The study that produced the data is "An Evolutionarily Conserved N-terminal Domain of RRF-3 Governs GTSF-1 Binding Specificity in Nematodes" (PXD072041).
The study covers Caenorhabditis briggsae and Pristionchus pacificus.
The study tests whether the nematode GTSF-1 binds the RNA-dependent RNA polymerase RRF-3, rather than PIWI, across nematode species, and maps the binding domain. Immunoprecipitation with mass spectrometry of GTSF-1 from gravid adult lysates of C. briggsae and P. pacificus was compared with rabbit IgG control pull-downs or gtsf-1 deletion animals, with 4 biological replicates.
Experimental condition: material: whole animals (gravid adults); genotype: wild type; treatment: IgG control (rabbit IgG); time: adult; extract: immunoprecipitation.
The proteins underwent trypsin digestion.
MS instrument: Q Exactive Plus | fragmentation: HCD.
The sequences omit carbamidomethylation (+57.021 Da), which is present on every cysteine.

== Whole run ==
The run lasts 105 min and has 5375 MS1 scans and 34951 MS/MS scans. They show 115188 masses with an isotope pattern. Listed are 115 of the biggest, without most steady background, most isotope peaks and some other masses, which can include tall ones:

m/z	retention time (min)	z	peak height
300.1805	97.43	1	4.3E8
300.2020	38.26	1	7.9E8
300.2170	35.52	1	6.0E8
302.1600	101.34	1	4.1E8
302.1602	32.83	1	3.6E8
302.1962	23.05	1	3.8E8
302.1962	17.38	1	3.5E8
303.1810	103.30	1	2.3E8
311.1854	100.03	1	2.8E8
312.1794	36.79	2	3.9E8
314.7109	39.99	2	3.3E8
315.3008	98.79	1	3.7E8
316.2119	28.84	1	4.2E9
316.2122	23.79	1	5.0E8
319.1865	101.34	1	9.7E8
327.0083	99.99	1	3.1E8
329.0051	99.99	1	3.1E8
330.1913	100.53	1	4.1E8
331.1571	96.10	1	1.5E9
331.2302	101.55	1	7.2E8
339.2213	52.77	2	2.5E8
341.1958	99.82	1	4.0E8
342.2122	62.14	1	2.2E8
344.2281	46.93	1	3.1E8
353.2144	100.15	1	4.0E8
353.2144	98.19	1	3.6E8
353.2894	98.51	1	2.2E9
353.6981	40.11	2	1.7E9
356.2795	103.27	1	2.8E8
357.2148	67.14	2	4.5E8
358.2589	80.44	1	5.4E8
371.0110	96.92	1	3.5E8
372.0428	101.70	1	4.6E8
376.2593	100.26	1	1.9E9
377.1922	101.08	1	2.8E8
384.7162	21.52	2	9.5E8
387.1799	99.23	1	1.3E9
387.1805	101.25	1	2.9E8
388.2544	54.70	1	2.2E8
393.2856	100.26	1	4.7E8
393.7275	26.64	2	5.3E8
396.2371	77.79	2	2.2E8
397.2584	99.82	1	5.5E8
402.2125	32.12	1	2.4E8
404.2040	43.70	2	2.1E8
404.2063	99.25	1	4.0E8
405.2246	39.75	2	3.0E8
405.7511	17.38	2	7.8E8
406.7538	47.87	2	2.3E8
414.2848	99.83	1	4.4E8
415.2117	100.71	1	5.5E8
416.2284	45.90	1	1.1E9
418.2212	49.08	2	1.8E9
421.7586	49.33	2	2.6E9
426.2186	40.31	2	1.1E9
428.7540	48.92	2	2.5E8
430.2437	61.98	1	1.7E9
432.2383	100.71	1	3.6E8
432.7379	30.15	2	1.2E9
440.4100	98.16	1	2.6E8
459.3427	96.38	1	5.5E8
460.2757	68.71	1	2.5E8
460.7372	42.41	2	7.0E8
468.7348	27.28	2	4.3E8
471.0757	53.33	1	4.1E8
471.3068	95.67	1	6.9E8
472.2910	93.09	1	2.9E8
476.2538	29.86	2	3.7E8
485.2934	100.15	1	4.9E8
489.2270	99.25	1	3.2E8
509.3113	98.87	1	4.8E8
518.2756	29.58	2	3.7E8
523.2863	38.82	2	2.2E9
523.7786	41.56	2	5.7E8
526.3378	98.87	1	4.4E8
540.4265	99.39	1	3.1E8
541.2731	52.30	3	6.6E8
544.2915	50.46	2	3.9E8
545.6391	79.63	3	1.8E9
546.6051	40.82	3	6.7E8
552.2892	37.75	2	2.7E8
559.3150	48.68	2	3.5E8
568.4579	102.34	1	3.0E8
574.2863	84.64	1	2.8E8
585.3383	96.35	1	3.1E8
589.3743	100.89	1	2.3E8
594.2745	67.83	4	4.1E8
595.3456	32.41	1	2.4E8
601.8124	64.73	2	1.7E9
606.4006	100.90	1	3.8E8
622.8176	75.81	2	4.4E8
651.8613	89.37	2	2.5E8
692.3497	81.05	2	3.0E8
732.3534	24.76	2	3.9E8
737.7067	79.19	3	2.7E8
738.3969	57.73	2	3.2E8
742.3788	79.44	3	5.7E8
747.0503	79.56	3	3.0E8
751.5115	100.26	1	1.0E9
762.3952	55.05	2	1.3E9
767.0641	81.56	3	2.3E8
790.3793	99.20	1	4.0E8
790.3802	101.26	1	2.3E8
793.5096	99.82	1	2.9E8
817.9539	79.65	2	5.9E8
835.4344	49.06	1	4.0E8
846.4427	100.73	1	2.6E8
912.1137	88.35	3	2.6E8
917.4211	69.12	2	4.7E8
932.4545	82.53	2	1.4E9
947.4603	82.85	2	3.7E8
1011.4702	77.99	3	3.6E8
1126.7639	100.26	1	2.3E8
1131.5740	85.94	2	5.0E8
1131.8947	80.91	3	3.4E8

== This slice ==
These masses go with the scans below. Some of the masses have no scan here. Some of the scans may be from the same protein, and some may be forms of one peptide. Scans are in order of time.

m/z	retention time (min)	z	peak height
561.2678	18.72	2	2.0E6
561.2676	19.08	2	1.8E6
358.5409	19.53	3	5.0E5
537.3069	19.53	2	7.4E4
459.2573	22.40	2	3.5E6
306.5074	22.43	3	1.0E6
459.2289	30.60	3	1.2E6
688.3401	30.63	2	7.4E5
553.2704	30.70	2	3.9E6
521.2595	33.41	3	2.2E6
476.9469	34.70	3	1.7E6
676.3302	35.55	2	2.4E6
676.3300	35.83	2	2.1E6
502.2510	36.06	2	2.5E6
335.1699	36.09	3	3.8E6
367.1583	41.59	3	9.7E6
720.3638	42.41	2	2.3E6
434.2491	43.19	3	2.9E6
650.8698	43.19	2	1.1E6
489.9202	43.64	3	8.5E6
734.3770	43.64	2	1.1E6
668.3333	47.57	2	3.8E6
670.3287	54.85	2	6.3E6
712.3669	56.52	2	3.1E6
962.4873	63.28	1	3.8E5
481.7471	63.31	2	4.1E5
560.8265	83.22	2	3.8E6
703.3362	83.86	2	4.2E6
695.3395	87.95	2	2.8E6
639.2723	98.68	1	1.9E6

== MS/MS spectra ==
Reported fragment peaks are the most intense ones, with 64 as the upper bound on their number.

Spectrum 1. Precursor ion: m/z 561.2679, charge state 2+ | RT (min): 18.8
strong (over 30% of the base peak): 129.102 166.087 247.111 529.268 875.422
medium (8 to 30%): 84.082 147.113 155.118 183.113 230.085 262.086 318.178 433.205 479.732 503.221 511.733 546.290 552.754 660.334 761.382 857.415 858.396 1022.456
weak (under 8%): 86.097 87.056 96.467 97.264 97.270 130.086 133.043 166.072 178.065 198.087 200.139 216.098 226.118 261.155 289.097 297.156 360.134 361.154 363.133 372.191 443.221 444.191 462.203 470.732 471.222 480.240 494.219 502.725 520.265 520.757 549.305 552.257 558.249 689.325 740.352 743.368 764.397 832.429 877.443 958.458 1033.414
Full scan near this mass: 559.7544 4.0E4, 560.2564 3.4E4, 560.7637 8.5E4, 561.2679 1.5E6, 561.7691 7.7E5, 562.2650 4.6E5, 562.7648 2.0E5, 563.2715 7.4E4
Candidates, best first:
1. VM(+15.99)NTNIDGNK (prob. 99%)
Source protein: Small ribosomal subunit protein uS13 (WBGene00277091, A0A454XYS4, Pristionchus pacificus)
Labelled peaks: 84.082 imm K-17, 86.097 imm L/I, 87.056 imm N, 129.102 y1-18, 130.086 y1-17, 147.113 y1, 183.113 b2-64, 198.087 int NT-18, 216.098 int NT, 247.111 b2, 261.155 y2, 262.086 int M(+15.99)N, 297.156 b3-64, 318.178 y3, 361.154 b3, 363.133 int M(+15.99)NT, 372.191 y7-18(2+), 433.205 y4, 444.191 b4-18, 462.203 b4, 479.732 y9-64(2+), 502.725 y9-18(2+), 503.221 y9-17(2+), 511.733 y9(2+), 529.268 y5-17, 546.290 y5, 552.257 precursor-18(2+), 552.754 precursor-17(2+), 660.334 y6, 689.325 b6, 743.368 y7-18, 761.382 y7, 857.415 y8-18, 858.396 y8-17, 875.422 y8, 958.458 y9-64, 1022.456 y9

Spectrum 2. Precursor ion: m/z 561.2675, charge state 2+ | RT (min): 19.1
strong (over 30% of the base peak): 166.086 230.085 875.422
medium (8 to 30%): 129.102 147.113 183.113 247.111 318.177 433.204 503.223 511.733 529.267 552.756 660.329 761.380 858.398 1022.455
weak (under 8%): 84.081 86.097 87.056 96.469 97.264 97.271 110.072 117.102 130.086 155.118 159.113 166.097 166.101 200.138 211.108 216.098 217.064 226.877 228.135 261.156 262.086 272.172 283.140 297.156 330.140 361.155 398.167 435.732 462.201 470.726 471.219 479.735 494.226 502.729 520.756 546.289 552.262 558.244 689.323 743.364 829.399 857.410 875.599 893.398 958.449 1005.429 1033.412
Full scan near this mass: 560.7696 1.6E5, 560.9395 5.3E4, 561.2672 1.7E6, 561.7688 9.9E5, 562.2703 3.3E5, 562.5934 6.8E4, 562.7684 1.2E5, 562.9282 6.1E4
The same precursor as scan 1 and at about the same time. Shared peaks include scan 1's y3, y4, y5, y6, y7, y8, y9 and y9(2+).
Candidates, best first:
1. VM(+15.99)NTNIDGNK (prob. 99%)
Source protein: Small ribosomal subunit protein uS13 (WBGene00277091, A0A454XYS4, Pristionchus pacificus)
Labelled peaks: 84.081 imm K-17, 86.097 imm L/I, 87.056 imm N, 129.102 y1-18, 130.086 y1-17, 147.113 y1, 183.113 b2-64, 200.138 int NI-28, 216.098 int NT, 228.135 int NI, 247.111 b2, 261.156 y2, 262.086 int M(+15.99)N, 297.156 b3-64, 318.177 y3, 330.140 int NTN, 361.155 b3, 433.204 y4, 462.201 b4, 479.735 y9-64(2+), 502.729 y9-18(2+), 503.223 y9-17(2+), 511.733 y9(2+), 529.267 y5-17, 546.289 y5, 552.262 precursor-18(2+), 552.756 precursor-17(2+), 660.329 y6, 689.323 b6, 743.364 y7-18, 761.380 y7, 857.410 y8-18, 858.398 y8-17, 875.422 y8, 1005.429 y9-17, 1022.455 y9

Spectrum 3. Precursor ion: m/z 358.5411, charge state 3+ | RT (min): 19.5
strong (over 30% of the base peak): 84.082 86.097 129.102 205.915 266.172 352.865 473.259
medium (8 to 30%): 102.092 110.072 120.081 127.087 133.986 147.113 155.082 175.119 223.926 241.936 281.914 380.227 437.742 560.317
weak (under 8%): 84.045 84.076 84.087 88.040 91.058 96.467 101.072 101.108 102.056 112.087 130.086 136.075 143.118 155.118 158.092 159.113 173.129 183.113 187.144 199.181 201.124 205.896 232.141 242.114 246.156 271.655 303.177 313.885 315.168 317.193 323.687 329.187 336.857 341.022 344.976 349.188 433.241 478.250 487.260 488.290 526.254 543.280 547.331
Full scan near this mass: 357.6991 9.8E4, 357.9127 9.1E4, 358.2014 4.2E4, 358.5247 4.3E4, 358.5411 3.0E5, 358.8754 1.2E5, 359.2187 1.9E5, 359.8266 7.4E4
Candidates, best first:
1. KADIDVTRR (prob. 95%)
Source protein: Small ribosomal subunit protein uS13 (WBGene00277091, A0A454XYS4, Pristionchus pacificus)
Labelled peaks: 84.082 imm K-17, 86.097 imm L/I, 88.040 imm D, 101.108 a1, 112.087 imm R-17, 158.092 y1-17, 173.129 int VT-28, 175.119 y1, 183.113 b2-17, 201.124 int VT, 266.172 y4(2+), 315.168 b3, 323.687 y5(2+), 352.865 precursor-17(3+), 380.227 y6(2+), 437.742 y7(2+), 473.259 y8(2+), 526.254 b5-17, 543.280 b5

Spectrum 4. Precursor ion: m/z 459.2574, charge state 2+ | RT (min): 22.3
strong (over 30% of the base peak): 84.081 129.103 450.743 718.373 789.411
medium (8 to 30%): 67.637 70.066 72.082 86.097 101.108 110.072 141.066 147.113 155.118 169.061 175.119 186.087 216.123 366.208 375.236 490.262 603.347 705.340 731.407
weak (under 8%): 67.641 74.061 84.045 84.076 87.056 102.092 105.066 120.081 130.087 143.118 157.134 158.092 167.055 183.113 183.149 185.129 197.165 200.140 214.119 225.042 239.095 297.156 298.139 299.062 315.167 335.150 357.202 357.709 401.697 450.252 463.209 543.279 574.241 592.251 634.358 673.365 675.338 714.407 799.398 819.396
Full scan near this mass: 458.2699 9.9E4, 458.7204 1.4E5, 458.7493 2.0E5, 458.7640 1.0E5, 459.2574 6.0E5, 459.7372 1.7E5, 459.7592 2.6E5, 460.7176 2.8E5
Relative to scan 3, this peptide measures about 156.10 Da lighter. Shared peaks include that scan's b3, b5 and y1.
Candidates, best first:
1. KADIDVTR (prob. 99%)
Source protein: Small ribosomal subunit protein uS13 (WBGene00277091, A0A454XYS4, Pristionchus pacificus)
Labelled peaks: 72.082 imm V, 74.061 imm T, 84.081 imm K-17, 86.097 imm L/I, 101.108 a1, 158.092 y1-17, 175.119 y1, 183.113 b2-17, 200.140 b2, 297.156 b3-18, 298.139 b3-17, 315.167 b3, 375.236 y3, 450.252 precursor-18(2+), 450.743 precursor-17(2+), 490.262 y4, 543.279 b5, 603.347 y5, 718.373 y6, 789.411 y7

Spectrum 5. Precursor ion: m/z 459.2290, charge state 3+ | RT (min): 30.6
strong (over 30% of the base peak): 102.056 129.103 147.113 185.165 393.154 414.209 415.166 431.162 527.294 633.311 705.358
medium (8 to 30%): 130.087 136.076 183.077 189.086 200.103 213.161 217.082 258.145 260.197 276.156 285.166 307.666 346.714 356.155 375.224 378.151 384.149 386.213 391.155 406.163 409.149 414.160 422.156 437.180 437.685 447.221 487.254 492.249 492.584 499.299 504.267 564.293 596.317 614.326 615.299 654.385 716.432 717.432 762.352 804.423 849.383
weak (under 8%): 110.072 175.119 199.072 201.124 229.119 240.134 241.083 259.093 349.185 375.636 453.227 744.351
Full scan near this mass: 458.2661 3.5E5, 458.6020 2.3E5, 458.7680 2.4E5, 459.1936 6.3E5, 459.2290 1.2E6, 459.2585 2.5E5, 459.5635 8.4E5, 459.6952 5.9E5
Candidates, best first:
1. RAGELSEEEVEK (prob. 99%)
Source protein: Small ribosomal subunit protein uS13 (WBGene00277091, A0A454XYS4, Pristionchus pacificus)
Labelled peaks: 102.056 imm E, 129.103 y1-18, 130.087 y1-17, 147.113 y1, 258.145 y2-18, 276.156 y2, 285.166 b3, 307.666 b6(2+), 375.224 y3, 386.213 a4, 414.209 b4, 453.227 precursor-18(3+), 499.299 a5, 504.267 y4, 527.294 b5, 596.317 b6-18, 614.326 b6, 615.299 y5-18, 633.311 y5, 762.352 y6, 849.383 y7

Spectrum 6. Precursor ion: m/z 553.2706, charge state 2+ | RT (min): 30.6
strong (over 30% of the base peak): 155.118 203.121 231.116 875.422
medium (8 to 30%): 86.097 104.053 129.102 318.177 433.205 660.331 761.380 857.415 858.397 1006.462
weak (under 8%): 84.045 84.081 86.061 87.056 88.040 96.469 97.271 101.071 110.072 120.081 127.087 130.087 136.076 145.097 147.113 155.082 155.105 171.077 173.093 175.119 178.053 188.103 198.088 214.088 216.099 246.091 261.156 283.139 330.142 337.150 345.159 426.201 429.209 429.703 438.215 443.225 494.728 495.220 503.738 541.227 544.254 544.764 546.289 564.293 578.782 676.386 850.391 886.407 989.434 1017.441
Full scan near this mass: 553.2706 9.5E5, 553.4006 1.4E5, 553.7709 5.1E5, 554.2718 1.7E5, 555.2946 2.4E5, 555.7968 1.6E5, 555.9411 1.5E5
Against scan 2, the neutral mass is about 15.99 Da lighter. The peaks in common include that scan's y1, y2, y3, y4, y5, y6, y7 and y8. Moved by the same mass, divided by the ion's charge: scan 2's b2 to 231.116, b3 to 345.159, y9 to 1006.462, y9(2+) to 503.738.
Candidates, best first:
1. VMNTNIDGNK (prob. 99%)
Source protein: Small ribosomal subunit protein uS13 (WBGene00277091, A0A454XYS4, Pristionchus pacificus)
Labelled peaks: 84.081 imm K-17, 86.097 imm L/I, 87.056 imm N, 88.040 imm D, 104.053 imm M, 129.102 y1-18, 130.087 y1-17, 147.113 y1, 188.103 int NT-28, 198.088 int NT-18, 203.121 a2, 216.099 int NT, 231.116 b2, 246.091 int MN, 261.156 y2, 318.177 y3, 330.142 int NTN, 345.159 b3, 429.209 y8-18(2+), 429.703 y8-17(2+), 433.205 y4, 438.215 y8(2+), 443.225 int NTNI, 494.728 y9-18(2+), 495.220 y9-17(2+), 503.738 y9(2+), 546.289 y5, 660.331 y6, 761.380 y7, 857.415 y8-18, 858.397 y8-17, 875.422 y8, 989.434 y9-17, 1006.462 y9

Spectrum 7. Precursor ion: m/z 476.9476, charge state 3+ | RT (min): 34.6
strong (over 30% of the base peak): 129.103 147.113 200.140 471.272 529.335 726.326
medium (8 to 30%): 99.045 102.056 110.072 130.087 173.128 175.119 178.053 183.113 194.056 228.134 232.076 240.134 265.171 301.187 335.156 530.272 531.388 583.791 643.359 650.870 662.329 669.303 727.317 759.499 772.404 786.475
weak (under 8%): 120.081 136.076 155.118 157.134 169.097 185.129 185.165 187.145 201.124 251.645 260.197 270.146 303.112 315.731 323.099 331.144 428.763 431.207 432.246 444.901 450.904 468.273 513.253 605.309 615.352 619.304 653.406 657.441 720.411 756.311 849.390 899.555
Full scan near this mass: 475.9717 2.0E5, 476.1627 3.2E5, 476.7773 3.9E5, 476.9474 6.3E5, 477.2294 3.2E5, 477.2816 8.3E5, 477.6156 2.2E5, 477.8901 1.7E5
Candidates, best first:
1. KACAVLEKPATIK (prob. 99%)
Source protein: 40S ribosomal protein S15 (WBGene00112572, A0A8R1UIG4, Pristionchus pacificus)
Labelled peaks: 102.056 imm E, 129.103 y1-18, 130.087 y1-17, 147.113 y1, 183.113 b2-17, 200.140 b2, 260.197 y2, 265.171 y5(2+), 270.146 int PAT, 303.112 int ACA, 331.144 int CAV, 431.207 b4, 471.272 precursor-17(3+), 513.253 b5-17, 529.335 y5, 530.272 b5, 615.352 y11(2+), 643.359 b6, 650.870 y12(2+), 772.404 b7, 786.475 y7, 899.555 y8

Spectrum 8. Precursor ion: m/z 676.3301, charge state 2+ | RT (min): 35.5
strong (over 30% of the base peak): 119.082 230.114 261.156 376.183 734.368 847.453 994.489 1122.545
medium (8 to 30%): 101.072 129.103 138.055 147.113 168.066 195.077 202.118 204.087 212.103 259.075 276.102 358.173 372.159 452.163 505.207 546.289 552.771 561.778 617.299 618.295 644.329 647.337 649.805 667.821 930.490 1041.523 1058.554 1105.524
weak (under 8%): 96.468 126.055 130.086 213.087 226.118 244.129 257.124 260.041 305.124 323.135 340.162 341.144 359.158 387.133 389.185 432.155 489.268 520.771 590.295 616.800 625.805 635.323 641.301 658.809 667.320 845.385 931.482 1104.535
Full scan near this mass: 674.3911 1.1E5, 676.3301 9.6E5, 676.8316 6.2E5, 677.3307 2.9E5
Candidates, best first:
1. TQQM(+15.99)LSTGIDNK (prob. 99%)
Source protein: Small ribosomal subunit protein uS13 (WBGene00277091, A0A454XYS4, Pristionchus pacificus)
Labelled peaks: 101.072 imm Q, 129.103 y1-18, 130.086 y1-17, 147.113 y1, 202.118 a2, 212.103 b2-18, 213.087 b2-17, 230.114 b2, 244.129 y2-17, 257.124 int QQ, 261.156 y2, 276.102 int QM(+15.99), 340.162 b3-18, 341.144 b3-17, 358.173 b3, 359.158 y3-17, 376.183 y3, 389.185 int QM(+15.99)L, 489.268 y4, 505.207 b4, 546.289 y5, 552.771 y10-18(2+), 561.778 y10(2+), 590.295 a5, 616.800 y11-18(2+), 617.299 y11-17(2+), 618.295 b5, 625.805 y11(2+), 644.329 precursor-64(2+), 647.337 y6, 667.320 precursor-18(2+), 667.821 precursor-17(2+), 734.368 y7, 845.385 b8-18, 847.453 y8, 930.490 y9-64, 994.489 y9, 1058.554 y10-64, 1104.535 y10-18, 1105.524 y10-17, 1122.545 y10

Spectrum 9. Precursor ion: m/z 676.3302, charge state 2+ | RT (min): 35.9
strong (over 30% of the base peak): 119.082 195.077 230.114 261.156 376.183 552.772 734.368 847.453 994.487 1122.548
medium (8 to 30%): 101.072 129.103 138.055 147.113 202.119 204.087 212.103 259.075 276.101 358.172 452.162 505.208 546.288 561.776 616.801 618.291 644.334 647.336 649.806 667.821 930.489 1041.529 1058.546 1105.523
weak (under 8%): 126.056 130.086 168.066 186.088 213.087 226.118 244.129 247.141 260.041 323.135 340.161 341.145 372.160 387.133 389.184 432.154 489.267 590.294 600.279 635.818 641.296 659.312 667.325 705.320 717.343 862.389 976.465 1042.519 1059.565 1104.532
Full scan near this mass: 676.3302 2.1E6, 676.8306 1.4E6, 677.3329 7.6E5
Same precursor as scan 8 and at about the same time. The peaks in common include scan 8's y4, y5, y6, y7, y8, y9, y10 and y10(2+).
Candidates, best first:
1. TQQM(+15.99)LSTGIDNK (prob. 99%)
Source protein: Small ribosomal subunit protein uS13 (WBGene00277091, A0A454XYS4, Pristionchus pacificus)
Labelled peaks: 101.072 imm Q, 129.103 y1-18, 130.086 y1-17, 147.113 y1, 202.119 a2, 212.103 b2-18, 213.087 b2-17, 230.114 b2, 244.129 y2-17, 261.156 y2, 276.101 int QM(+15.99), 340.161 b3-18, 341.145 b3-17, 358.172 b3, 376.183 y3, 389.184 int QM(+15.99)L, 489.267 y4, 505.208 b4, 546.288 y5, 552.772 y10-18(2+), 561.776 y10(2+), 590.294 a5, 600.279 b5-18, 616.801 y11-18(2+), 618.291 b5, 644.334 precursor-64(2+), 647.336 y6, 667.325 precursor-18(2+), 667.821 precursor-17(2+), 705.320 b6, 717.343 y7-17, 734.368 y7, 847.453 y8, 930.489 y9-64, 994.487 y9, 1058.546 y10-64, 1104.532 y10-18, 1105.523 y10-17, 1122.548 y10

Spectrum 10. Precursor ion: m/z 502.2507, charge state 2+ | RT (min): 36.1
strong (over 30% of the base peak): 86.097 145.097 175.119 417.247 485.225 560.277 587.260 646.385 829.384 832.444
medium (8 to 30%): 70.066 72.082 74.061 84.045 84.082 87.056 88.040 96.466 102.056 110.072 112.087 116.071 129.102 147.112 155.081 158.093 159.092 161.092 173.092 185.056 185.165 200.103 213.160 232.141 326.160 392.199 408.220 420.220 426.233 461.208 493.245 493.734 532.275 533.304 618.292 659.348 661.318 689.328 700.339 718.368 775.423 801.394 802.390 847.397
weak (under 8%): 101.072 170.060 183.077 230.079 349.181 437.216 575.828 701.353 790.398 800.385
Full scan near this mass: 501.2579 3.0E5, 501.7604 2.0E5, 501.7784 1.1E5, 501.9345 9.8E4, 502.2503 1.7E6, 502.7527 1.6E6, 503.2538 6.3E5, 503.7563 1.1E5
Candidates, best first:
1. WREDLER (prob. 90%)
Source protein: Small ribosomal subunit protein uS13 (WBGene00277091, A0A454XYS4, Pristionchus pacificus)
Labelled peaks: 84.045 imm E-18, 86.097 imm L/I, 88.040 imm D, 102.056 imm E, 112.087 imm R-17, 158.093 y1-17, 159.092 imm W, 175.119 y1, 326.160 b2-17, 417.247 y3, 493.245 precursor-18(2+), 493.734 precursor-17(2+), 532.275 y4, 587.260 b4, 661.318 y5, 700.339 b5, 800.385 y6-17, 801.394 a6, 829.384 b6

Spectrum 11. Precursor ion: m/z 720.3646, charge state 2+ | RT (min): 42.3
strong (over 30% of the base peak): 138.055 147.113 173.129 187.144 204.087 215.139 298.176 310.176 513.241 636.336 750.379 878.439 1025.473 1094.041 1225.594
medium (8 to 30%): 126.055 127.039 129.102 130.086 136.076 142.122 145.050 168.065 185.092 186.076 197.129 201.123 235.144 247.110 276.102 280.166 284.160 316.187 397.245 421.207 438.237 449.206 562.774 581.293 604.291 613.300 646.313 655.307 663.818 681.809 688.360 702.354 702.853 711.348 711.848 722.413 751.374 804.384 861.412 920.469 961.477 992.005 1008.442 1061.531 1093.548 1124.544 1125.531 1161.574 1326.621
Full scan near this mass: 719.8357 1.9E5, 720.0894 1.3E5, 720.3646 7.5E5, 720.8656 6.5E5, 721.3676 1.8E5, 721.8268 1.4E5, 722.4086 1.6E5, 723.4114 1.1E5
Candidates, best first:
1. ITTVM(+15.99)QNPTQYK (prob. 99%)
Source protein: Small ribosomal subunit protein uS13 (WBGene00277091, A0A454XYS4, Pristionchus pacificus)
Labelled peaks: 129.102 y1-18, 130.086 y1-17, 136.076 imm Y, 147.113 y1, 173.129 int TV-28, 187.144 a2, 197.129 b2-18, 201.123 int TV, 215.139 b2, 247.110 int VM(+15.99), 276.102 int M(+15.99)Q, 298.176 b3-18, 310.176 y2, 316.187 b3, 397.245 b4-18, 421.207 y3-17, 438.237 y3, 449.206 int TTVM(+15.99), 513.241 y8(2+), 562.774 y9(2+), 604.291 y10-18(2+), 613.300 y10(2+), 636.336 y5, 655.307 y11-17(2+), 663.818 y11(2+), 711.848 precursor-17(2+), 750.379 y6, 861.412 y7-17, 878.439 y7, 961.477 y8-64, 1008.442 y8-17, 1025.473 y8, 1124.544 y9, 1225.594 y10

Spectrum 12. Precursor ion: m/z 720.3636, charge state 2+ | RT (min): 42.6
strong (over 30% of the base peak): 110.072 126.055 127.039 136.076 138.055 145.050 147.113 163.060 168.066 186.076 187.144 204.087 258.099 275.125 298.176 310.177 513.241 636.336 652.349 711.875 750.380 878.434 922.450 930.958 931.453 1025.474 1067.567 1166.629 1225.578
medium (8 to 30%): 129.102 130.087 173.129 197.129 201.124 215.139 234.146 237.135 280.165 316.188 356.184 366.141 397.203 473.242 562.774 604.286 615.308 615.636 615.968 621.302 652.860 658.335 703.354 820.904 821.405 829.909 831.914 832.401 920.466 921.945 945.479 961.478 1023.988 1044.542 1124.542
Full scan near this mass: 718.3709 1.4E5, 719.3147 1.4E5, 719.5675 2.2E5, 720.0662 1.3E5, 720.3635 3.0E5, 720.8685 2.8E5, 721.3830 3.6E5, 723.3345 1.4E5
The same precursor as scan 11 and at about the same time. Recurring here: scan 11's y2, y5, y6, y7, y8, y8(2+), y9 and y9(2+).
Candidates, best first:
1. ITTVM(+15.99)QNPTQYK (prob. 99%)
Source protein: Small ribosomal subunit protein uS13 (WBGene00277091, A0A454XYS4, Pristionchus pacificus)
Labelled peaks: 129.102 y1-18, 130.087 y1-17, 136.076 imm Y, 147.113 y1, 187.144 a2, 197.129 b2-18, 215.139 b2, 298.176 b3-18, 310.177 y2, 316.188 b3, 513.241 y8(2+), 562.774 y9(2+), 636.336 y5, 750.380 y6, 878.434 y7, 961.478 y8-64, 1025.474 y8, 1124.542 y9

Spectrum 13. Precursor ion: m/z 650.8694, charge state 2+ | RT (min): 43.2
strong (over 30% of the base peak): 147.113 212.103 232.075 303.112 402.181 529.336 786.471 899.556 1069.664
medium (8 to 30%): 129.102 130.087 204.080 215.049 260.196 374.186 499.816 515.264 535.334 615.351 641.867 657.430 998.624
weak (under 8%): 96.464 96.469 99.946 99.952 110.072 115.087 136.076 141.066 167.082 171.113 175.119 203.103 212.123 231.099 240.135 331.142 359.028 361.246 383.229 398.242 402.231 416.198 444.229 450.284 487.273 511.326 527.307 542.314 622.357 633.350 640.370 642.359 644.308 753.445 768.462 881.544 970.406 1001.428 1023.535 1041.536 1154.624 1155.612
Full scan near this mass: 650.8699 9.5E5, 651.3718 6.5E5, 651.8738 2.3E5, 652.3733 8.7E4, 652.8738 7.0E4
Compared with scan 7, the neutral mass is about 128.10 Da lighter. Shared peaks include that scan's y1, y2, y5, y7, y8 and y11(2+). Shifted by that mass: that scan's b4 to 303.112 (b3 here), b5 to 402.181 (b4 here), b6 to 515.264 (b5 here), b7 to 644.308 (b6 here).
Candidates, best first:
1. ACAVLEKPATIK (prob. 99%)
Source protein: 40S ribosomal protein S15 (WBGene00112572, A0A8R1UIG4, Pristionchus pacificus)
Labelled peaks: 129.102 y1-18, 130.087 y1-17, 147.113 y1, 171.113 int AV, 204.080 a2, 232.075 b2, 260.196 y2, 303.112 b3, 331.142 int CAV, 361.246 y3, 374.186 a4, 383.229 int PATI, 398.242 int KPAT, 402.181 b4, 444.229 int CAVL, 450.284 y8(2+), 487.273 a5, 499.816 y9(2+), 511.326 y5-18, 515.264 b5, 529.336 y5, 535.334 y10(2+), 615.351 y11(2+), 641.867 precursor-18(2+), 642.359 precursor-17(2+), 644.308 b6, 657.430 y6, 768.462 y7-18, 786.471 y7, 881.544 y8-18, 899.556 y8, 998.624 y9, 1023.535 b10-18, 1041.536 b10, 1069.664 y10, 1154.624 b11

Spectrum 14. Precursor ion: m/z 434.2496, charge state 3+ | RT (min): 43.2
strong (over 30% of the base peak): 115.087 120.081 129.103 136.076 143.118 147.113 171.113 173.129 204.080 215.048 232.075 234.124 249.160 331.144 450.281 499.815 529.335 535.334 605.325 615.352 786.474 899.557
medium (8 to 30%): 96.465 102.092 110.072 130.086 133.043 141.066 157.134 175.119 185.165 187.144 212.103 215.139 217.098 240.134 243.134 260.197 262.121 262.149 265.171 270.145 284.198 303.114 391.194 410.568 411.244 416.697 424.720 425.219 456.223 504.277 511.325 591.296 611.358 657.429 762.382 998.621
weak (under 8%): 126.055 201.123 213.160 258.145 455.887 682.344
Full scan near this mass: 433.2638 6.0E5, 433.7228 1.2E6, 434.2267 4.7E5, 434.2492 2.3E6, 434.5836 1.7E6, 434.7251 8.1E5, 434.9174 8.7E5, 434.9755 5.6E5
Same neutral mass as scan 13, at another charge and at about the same time. Recurring here: scan 13's y6, y7, y8, y8(2+), y9, y9(2+), y10(2+) and y11(2+).
Candidates, best first:
1. ACAVLEKPATIK (prob. 99%)
Source protein: 40S ribosomal protein S15 (WBGene00112572, A0A8R1UIG4, Pristionchus pacificus)
Labelled peaks: 129.103 y1-18, 130.086 y1-17, 133.043 imm C(cam), 143.118 int AV-28, 147.113 y1, 171.113 int AV, 185.165 int VL-28, 187.144 int TI-28, 204.080 a2, 213.160 int VL, 215.139 int TI, 232.075 b2, 240.134 int EK-18, 243.134 int LE, 258.145 int EK, 260.197 y2, 265.171 y5(2+), 270.145 int PAT, 284.198 int AVL, 303.114 b3, 331.144 int CAV, 410.568 y11(3+), 450.281 y8(2+), 499.815 y9(2+), 511.325 y5-18, 529.335 y5, 535.334 y10(2+), 615.352 y11(2+), 657.429 y6, 786.474 y7, 899.557 y8, 998.621 y9

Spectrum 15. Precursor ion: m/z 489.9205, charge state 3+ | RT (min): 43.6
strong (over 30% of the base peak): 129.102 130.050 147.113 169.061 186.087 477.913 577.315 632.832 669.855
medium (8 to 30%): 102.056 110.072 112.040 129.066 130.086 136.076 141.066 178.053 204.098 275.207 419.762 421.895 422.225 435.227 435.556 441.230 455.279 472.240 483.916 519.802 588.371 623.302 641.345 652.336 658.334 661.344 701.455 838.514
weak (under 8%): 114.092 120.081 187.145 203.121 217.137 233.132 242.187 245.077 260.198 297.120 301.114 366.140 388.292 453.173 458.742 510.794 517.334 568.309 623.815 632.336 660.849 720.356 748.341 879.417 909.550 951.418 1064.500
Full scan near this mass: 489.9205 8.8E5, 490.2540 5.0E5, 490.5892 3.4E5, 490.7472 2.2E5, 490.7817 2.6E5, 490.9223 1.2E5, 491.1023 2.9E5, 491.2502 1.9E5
Candidates, best first:
1. (+42.01)-SGQDEAHLAELKK (prob. 99%)
Source protein: 40S ribosomal protein S15 (WBGene00112572, A0A8R1UIG4, Pristionchus pacificus)
Labelled peaks: 102.056 a1, 110.072 imm H, 129.102 y1-18, 130.050 b1, 130.086 y1-17, 147.113 y1, 169.061 b2-18, 186.087 int GQ, 242.187 int LK, 245.077 int DE, 275.207 y2, 297.120 b3-18, 301.114 int GQD, 388.292 y3, 419.762 y7(2+), 453.173 int DEAH, 455.279 y8(2+), 483.916 precursor-18(3+), 510.794 y9-18(2+), 517.334 y4, 519.802 y9(2+), 568.309 y10-18(2+), 577.315 y10(2+), 588.371 y5, 632.336 y11-18(2+), 632.832 y11-17(2+), 641.345 y11(2+), 660.849 y12-18(2+), 661.344 y12-17(2+), 669.855 y12(2+), 701.455 y6, 838.514 y7, 909.550 y8, 951.418 b9

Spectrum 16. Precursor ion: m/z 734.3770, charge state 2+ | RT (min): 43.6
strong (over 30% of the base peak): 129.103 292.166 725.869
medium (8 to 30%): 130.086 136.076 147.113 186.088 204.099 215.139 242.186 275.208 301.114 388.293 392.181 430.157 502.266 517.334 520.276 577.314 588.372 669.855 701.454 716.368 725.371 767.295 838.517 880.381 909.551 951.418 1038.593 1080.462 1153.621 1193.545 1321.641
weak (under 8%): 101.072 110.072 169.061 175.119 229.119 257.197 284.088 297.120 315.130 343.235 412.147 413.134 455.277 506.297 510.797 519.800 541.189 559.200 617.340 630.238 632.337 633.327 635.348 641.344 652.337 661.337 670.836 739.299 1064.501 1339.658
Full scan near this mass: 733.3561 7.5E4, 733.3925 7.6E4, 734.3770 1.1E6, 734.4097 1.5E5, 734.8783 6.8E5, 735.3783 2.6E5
Same neutral mass as scan 15, in a different charge state and at about the same time. The peaks in common include scan 15's y6, y7, y8, y8(2+), y9(2+), y10(2+), y11(2+) and y12(2+).
Candidates, best first:
1. (+42.01)-SGQDEAHLAELKK (prob. 99%)
Source protein: 40S ribosomal protein S15 (WBGene00112572, A0A8R1UIG4, Pristionchus pacificus)
Labelled peaks: 101.072 imm Q, 110.072 imm H, 129.103 y1-18, 130.086 y1-17, 147.113 y1, 169.061 b2-18, 186.088 int GQ, 242.186 int LK, 257.197 y2-18, 275.208 y2, 297.120 b3-18, 301.114 int GQD, 315.130 b3, 388.293 y3, 412.147 b4-18, 413.134 b4-17, 430.157 b4, 455.277 y8(2+), 510.797 y9-18(2+), 517.334 y4, 519.800 y9(2+), 541.189 b5-18, 559.200 b5, 577.314 y10(2+), 588.372 y5, 630.238 b6, 632.337 y11-18(2+), 641.344 y11(2+), 661.337 y12-17(2+), 669.855 y12(2+), 701.454 y6, 725.371 precursor-18(2+), 725.869 precursor-17(2+), 739.299 a7, 767.295 b7, 838.517 y7, 880.381 b8, 909.551 y8, 951.418 b9, 1038.593 y9, 1080.462 b10, 1153.621 y10, 1193.545 b11, 1321.641 b12

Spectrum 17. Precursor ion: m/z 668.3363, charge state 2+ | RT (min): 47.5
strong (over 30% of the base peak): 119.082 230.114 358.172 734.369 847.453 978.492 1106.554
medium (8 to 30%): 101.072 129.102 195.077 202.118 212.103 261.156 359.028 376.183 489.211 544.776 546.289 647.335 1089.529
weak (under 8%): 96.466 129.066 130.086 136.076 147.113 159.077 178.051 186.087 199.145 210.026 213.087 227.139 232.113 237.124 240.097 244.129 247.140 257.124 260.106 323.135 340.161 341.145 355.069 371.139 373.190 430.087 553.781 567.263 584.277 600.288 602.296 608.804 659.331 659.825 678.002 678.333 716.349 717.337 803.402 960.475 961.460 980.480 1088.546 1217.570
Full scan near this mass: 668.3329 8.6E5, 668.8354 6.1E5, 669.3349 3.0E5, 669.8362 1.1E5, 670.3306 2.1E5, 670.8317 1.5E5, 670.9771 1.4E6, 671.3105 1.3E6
Relative to scan 8, this peptide measures about 15.99 Da lighter. Shared peaks include that scan's b3, y1, y2, y3, y5, y6, y7 and y8. Moved by the same mass, divided by the ion's charge: that scan's b4 to 489.211, b5 to 602.296, y9 to 978.492, y10 to 1106.554, y10(2+) to 553.781.
Candidates, best first:
1. TQQMLSTGIDNK (prob. 99%)
Source protein: Small ribosomal subunit protein uS13 (WBGene00277091, A0A454XYS4, Pristionchus pacificus)
Labelled peaks: 101.072 imm Q, 129.102 y1-18, 130.086 y1-17, 147.113 y1, 159.077 int TG, 202.118 a2, 212.103 b2-18, 213.087 b2-17, 230.114 b2, 232.113 int QM-28, 244.129 y2-17, 257.124 int QQ, 260.106 int QM, 261.156 y2, 340.161 b3-18, 341.145 b3-17, 358.172 b3, 373.190 int QML, 376.183 y3, 489.211 b4, 544.776 y10-18(2+), 546.289 y5, 553.781 y10(2+), 602.296 b5, 608.804 y11-18(2+), 647.335 y6, 659.331 precursor-18(2+), 659.825 precursor-17(2+), 717.337 y7-17, 734.369 y7, 847.453 y8, 960.475 b9, 961.460 y9-17, 978.492 y9, 1088.546 y10-18, 1089.529 y10-17, 1106.554 y10

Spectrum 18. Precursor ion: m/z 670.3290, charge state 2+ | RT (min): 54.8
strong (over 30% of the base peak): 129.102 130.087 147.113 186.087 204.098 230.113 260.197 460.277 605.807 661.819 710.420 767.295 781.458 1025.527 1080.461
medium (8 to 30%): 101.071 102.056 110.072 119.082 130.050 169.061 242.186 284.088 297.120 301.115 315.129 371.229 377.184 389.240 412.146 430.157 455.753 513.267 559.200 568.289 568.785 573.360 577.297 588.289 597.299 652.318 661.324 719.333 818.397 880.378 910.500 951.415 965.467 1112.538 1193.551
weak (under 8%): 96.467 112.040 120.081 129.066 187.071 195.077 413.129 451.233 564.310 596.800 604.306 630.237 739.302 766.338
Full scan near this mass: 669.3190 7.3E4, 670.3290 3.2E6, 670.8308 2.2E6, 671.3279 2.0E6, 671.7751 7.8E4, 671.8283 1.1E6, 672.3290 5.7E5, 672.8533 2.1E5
Against scan 16, this peptide measures about 128.10 Da lighter. Recurring here: scan 16's b5, b6, b7, b8, b9, b10, b11 and y1. Moved by the same mass: that scan's y3 to 260.197 (y2 here), y4 to 389.240 (y3 here), y5 to 460.277 (y4 here), y6 to 573.360 (y5 here), y7 to 710.420 (y6 here).
Candidates, best first:
1. (+42.01)-SGQDEAHLAELK (prob. 99%)
Source protein: 40S ribosomal protein S15 (WBGene00112572, A0A8R1UIG4, Pristionchus pacificus)
Labelled peaks: 101.071 imm Q, 102.056 a1, 110.072 imm H, 129.102 y1-18, 130.050 b1, 130.087 y1-17, 147.113 y1, 169.061 b2-18, 186.087 int GQ, 187.071 b2, 242.186 y2-18, 260.197 y2, 297.120 b3-18, 301.115 int GQD, 315.129 b3, 371.229 y3-18, 389.240 y3, 412.146 b4-18, 413.129 b4-17, 430.157 b4, 451.233 int EAHL, 455.753 y8(2+), 460.277 y4, 513.267 y9(2+), 559.200 b5, 568.289 y10-18(2+), 568.785 y10-17(2+), 573.360 y5, 577.297 y10(2+), 596.800 y11-18(2+), 597.299 y11-17(2+), 605.807 y11(2+), 630.237 b6, 661.324 precursor-18(2+), 661.819 precursor-17(2+), 710.420 y6, 739.302 a7, 767.295 b7, 781.458 y7, 880.378 b8, 910.500 y8, 951.415 b9, 1025.527 y9, 1080.461 b10, 1193.551 b11
Another precursor seems to contribute: TQFFVDNSAGQK (2+), giving 230.113 b2, 377.184 b3, 604.306 y6, 719.333 y7, 818.397 y8, 965.467 y9, 1112.538 y10

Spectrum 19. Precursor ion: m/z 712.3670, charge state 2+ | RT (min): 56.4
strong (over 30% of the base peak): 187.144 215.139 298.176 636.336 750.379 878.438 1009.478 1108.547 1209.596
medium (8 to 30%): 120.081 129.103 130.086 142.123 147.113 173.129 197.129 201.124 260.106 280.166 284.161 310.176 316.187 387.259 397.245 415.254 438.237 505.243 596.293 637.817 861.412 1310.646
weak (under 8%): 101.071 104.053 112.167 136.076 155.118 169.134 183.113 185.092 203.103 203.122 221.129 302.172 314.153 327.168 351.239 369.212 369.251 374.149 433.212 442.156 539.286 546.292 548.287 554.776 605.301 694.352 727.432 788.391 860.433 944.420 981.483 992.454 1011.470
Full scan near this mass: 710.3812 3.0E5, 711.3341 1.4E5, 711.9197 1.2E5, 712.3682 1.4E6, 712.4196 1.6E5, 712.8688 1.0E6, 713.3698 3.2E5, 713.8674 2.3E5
Relative to scan 12, this peptide measures about 15.99 Da lighter. Recurring here: scan 12's b2, b3, y1, y2, y5, y6 and y7. Moved by the same mass, divided by the ion's charge: scan 12's y8 to 1009.478, y8(2+) to 505.243, y9 to 1108.547, y9(2+) to 554.776.
Candidates, best first:
1. ITTVMQNPTQYK (prob. 99%)
Source protein: Small ribosomal subunit protein uS13 (WBGene00277091, A0A454XYS4, Pristionchus pacificus)
Labelled peaks: 101.071 imm Q, 104.053 imm M, 129.103 y1-18, 130.086 y1-17, 136.076 imm Y, 147.113 y1, 173.129 int TV-28, 183.113 int TV-18, 185.092 int TT-18, 187.144 a2, 197.129 b2-18, 201.124 int TV, 203.103 int TT, 215.139 b2, 260.106 int MQ, 284.161 int TTV-18, 298.176 b3-18, 302.172 int TTV, 310.176 y2, 316.187 b3, 327.168 int PTQ, 374.149 int MQN, 387.259 a4, 397.245 b4-18, 415.254 b4, 433.212 int TTVM, 438.237 y3, 505.243 y8(2+), 539.286 y4, 546.292 b5, 554.776 y9(2+), 596.293 y10-18(2+), 605.301 y10(2+), 636.336 y5, 750.379 y6, 788.391 b7, 860.433 y7-18, 861.412 y7-17, 878.438 y7, 992.454 y8-17, 1009.478 y8, 1108.547 y9, 1209.596 y10, 1310.646 y11

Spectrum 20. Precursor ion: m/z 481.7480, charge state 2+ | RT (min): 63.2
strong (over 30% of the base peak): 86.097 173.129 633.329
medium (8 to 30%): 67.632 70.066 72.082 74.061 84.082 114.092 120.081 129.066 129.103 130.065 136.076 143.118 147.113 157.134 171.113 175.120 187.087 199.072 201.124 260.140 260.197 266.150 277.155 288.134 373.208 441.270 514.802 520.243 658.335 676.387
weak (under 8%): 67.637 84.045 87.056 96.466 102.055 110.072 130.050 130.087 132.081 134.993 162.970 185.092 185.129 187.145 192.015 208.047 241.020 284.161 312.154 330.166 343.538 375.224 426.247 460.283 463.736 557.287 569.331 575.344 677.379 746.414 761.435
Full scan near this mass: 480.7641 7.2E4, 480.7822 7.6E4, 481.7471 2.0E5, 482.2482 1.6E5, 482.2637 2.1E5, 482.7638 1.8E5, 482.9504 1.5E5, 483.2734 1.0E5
Candidates, best first:
1. (+42.01)-SSLIM(+15.99)PEK (prob. 99%)
Source protein: Small ribosomal subunit protein uS13 (WBGene00277091, A0A454XYS4, Pristionchus pacificus)
Labelled peaks: 70.066 imm P, 84.045 imm E-18, 84.082 imm K-17, 86.097 imm L/I, 102.055 a1, 129.103 y1-18, 130.050 b1, 130.087 y1-17, 147.113 y1, 199.072 b2-18, 312.154 b3-18, 330.166 b3, 373.208 y3, 520.243 y4, 569.331 y5-64, 633.329 y5, 746.414 y6

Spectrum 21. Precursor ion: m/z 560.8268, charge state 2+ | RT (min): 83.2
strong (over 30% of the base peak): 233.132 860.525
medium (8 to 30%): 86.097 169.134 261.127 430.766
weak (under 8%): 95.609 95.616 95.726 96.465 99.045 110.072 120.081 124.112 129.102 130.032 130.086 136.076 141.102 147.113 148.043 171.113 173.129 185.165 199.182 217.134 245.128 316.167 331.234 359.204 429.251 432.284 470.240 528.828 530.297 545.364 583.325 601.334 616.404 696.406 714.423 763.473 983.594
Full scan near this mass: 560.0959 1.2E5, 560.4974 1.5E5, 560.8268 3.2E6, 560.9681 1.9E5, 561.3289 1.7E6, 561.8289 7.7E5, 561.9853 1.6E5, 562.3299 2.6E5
Candidates, best first:
1. M(+15.99)IPFALTAIK (prob. 99%)
Source protein: Small ribosomal subunit protein uS13 (WBGene00277091, A0A454XYS4, Pristionchus pacificus)
Labelled peaks: 86.097 imm L/I, 120.081 imm F, 129.102 y1-18, 130.086 y1-17, 147.113 y1, 217.134 int PF-28, 233.132 a2, 245.128 int PF, 261.127 b2, 316.167 int PFA, 331.234 y3, 429.251 int IPFA, 430.766 y8(2+), 432.284 y4, 528.828 precursor-64(2+), 530.297 int PFALT, 545.364 y5, 601.334 int PFALTA, 616.404 y6, 763.473 y7, 860.525 y8

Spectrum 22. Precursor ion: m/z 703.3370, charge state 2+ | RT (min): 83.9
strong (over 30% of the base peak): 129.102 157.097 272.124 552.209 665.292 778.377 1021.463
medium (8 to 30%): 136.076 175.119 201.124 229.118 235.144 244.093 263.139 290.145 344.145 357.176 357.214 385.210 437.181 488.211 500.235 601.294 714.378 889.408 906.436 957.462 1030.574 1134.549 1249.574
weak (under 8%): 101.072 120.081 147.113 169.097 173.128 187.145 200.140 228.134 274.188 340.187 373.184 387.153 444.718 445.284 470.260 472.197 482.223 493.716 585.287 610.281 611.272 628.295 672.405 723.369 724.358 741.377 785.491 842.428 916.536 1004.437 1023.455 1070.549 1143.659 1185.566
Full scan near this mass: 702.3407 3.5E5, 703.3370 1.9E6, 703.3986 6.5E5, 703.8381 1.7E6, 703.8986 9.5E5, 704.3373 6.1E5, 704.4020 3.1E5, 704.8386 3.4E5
Candidates, best first:
1. GVDLDQLLDM(+15.99)DR (prob. 99%)
Source protein: 40S ribosomal protein S15 (WBGene00112572, A0A8R1UIG4, Pristionchus pacificus)
Labelled peaks: 101.072 imm Q, 129.102 a2, 157.097 b2, 175.119 y1, 201.124 int DL-28, 229.118 int DL, 244.093 int DQ, 272.124 b3, 290.145 y2, 344.145 int DLD, 357.176 int LDQ, 357.214 a4, 373.184 y3-64, 385.210 b4, 437.181 y3, 444.718 y7-18(2+), 470.260 int LDQL, 482.223 b5-18, 488.211 y4-64, 500.235 b5, 552.209 y4, 601.294 y5-64, 610.281 b6-18, 611.272 b6-17, 628.295 b6, 665.292 y5, 714.378 y6-64, 723.369 b7-18, 724.358 b7-17, 741.377 b7, 778.377 y6, 889.408 y7-17, 906.436 y7, 957.462 y8-64, 1004.437 y8-17, 1021.463 y8, 1070.549 y9-64, 1134.549 y9, 1249.574 y10
Another precursor seems to contribute: VYINMLQVNLAK (2+), giving 147.113 y1, 263.139 b2, 672.405 y6, 785.491 y7, 916.536 y8, 1030.574 y9, 1143.659 y10

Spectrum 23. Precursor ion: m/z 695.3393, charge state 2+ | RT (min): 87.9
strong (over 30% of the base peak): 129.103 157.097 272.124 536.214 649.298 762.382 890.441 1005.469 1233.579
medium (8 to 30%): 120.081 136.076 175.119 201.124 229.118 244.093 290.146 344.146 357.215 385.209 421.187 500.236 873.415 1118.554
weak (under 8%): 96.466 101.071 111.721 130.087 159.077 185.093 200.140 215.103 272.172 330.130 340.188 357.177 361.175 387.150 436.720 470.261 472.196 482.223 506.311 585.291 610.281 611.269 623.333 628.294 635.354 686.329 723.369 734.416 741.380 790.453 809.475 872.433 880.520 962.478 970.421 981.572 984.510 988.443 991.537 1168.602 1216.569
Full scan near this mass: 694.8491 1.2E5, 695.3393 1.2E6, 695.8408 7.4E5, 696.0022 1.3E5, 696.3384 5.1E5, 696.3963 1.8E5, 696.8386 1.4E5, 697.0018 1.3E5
Relative to scan 22, the neutral mass is about 16.00 Da lighter. Recurring here: scan 22's b2, b3, b4, b5, b6, b7, y1 and y2. Shifted by that mass: that scan's y3 to 421.187, y4 to 536.214, y5 to 649.298, y6 to 762.382, y7 to 890.441.
Candidates, best first:
1. GVDLDQLLDMDR (prob. 99%)
Source protein: 40S ribosomal protein S15 (WBGene00112572, A0A8R1UIG4, Pristionchus pacificus)
Labelled peaks: 101.071 imm Q, 129.103 a2, 157.097 b2, 175.119 y1, 201.124 int DL-28, 215.103 int VD, 229.118 int DL, 244.093 int DQ, 272.124 b3, 290.146 y2, 344.146 int DLD, 357.177 int LDQ, 357.215 a4, 385.209 b4, 421.187 y3, 436.720 y7-18(2+), 470.261 int LDQL, 482.223 b5-18, 500.236 b5, 536.214 y4, 610.281 b6-18, 611.269 b6-17, 628.294 b6, 649.298 y5, 686.329 precursor-18(2+), 723.369 b7-18, 741.380 b7, 762.382 y6, 872.433 y7-18, 873.415 y7-17, 890.441 y7, 988.443 y8-17, 1005.469 y8, 1118.554 y9, 1233.579 y10

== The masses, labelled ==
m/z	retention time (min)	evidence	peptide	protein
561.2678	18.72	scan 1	VM(+15.99)NTNIDGNK	Small ribosomal subunit protein uS13 (A0A454XYS4)
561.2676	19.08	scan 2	VM(+15.99)NTNIDGNK	Small ribosomal subunit protein uS13 (A0A454XYS4)
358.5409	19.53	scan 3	KADIDVTRR	Small ribosomal subunit protein uS13 (A0A454XYS4)
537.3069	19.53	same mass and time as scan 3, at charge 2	KADIDVTRR	Small ribosomal subunit protein uS13 (A0A454XYS4)
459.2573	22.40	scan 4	KADIDVTR	Small ribosomal subunit protein uS13 (A0A454XYS4)
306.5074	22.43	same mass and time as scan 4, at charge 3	KADIDVTR	Small ribosomal subunit protein uS13 (A0A454XYS4)
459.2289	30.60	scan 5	RAGELSEEEVEK	Small ribosomal subunit protein uS13 (A0A454XYS4)
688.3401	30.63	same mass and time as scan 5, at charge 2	RAGELSEEEVEK	Small ribosomal subunit protein uS13 (A0A454XYS4)
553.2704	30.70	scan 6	VMNTNIDGNK	Small ribosomal subunit protein uS13 (A0A454XYS4)
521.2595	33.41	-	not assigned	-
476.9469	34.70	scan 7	KACAVLEKPATIK	40S ribosomal protein S15 (A0A8R1UIG4)
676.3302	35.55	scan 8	TQQM(+15.99)LSTGIDNK	Small ribosomal subunit protein uS13 (A0A454XYS4)
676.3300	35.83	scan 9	TQQM(+15.99)LSTGIDNK	Small ribosomal subunit protein uS13 (A0A454XYS4)
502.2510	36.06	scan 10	WREDLER	Small ribosomal subunit protein uS13 (A0A454XYS4)
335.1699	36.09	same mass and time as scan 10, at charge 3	WREDLER	Small ribosomal subunit protein uS13 (A0A454XYS4)
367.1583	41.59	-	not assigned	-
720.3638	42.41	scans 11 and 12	ITTVM(+15.99)QNPTQYK	Small ribosomal subunit protein uS13 (A0A454XYS4)
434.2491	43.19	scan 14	ACAVLEKPATIK	40S ribosomal protein S15 (A0A8R1UIG4)
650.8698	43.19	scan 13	ACAVLEKPATIK	40S ribosomal protein S15 (A0A8R1UIG4)
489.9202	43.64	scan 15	(+42.01)-SGQDEAHLAELKK	40S ribosomal protein S15 (A0A8R1UIG4)
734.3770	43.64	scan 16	(+42.01)-SGQDEAHLAELKK	40S ribosomal protein S15 (A0A8R1UIG4)
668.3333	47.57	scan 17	TQQMLSTGIDNK	Small ribosomal subunit protein uS13 (A0A454XYS4)
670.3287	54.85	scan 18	(+42.01)-SGQDEAHLAELK	40S ribosomal protein S15 (A0A8R1UIG4)
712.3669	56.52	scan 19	ITTVMQNPTQYK	Small ribosomal subunit protein uS13 (A0A454XYS4)
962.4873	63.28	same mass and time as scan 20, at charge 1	(+42.01)-SSLIM(+15.99)PEK	Small ribosomal subunit protein uS13 (A0A454XYS4)
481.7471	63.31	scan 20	(+42.01)-SSLIM(+15.99)PEK	Small ribosomal subunit protein uS13 (A0A454XYS4)
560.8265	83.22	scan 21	M(+15.99)IPFALTAIK	Small ribosomal subunit protein uS13 (A0A454XYS4)
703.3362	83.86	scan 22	GVDLDQLLDM(+15.99)DR	40S ribosomal protein S15 (A0A8R1UIG4)
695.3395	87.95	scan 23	GVDLDQLLDMDR	40S ribosomal protein S15 (A0A8R1UIG4)
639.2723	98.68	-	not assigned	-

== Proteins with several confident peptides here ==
- Scans 1, 2, 3, 4, 5, 6, 8, 9, 10, 11, 12, 17, 19, 20 and 21: 9 peptides of Small ribosomal subunit protein uS13 (WBGene00277091, A0A454XYS4, Pristionchus pacificus). These scans cover residues 2-9, 16-35, 48-79 and 96-114 of its 155 residues.
- Scans 7, 13, 14, 15, 16, 18, 22 and 23: 5 peptides of 40S ribosomal protein S15 (WBGene00112572, A0A8R1UIG4, Pristionchus pacificus). These scans cover residues 2-14, 25-36 and 71-83 of its 151 residues.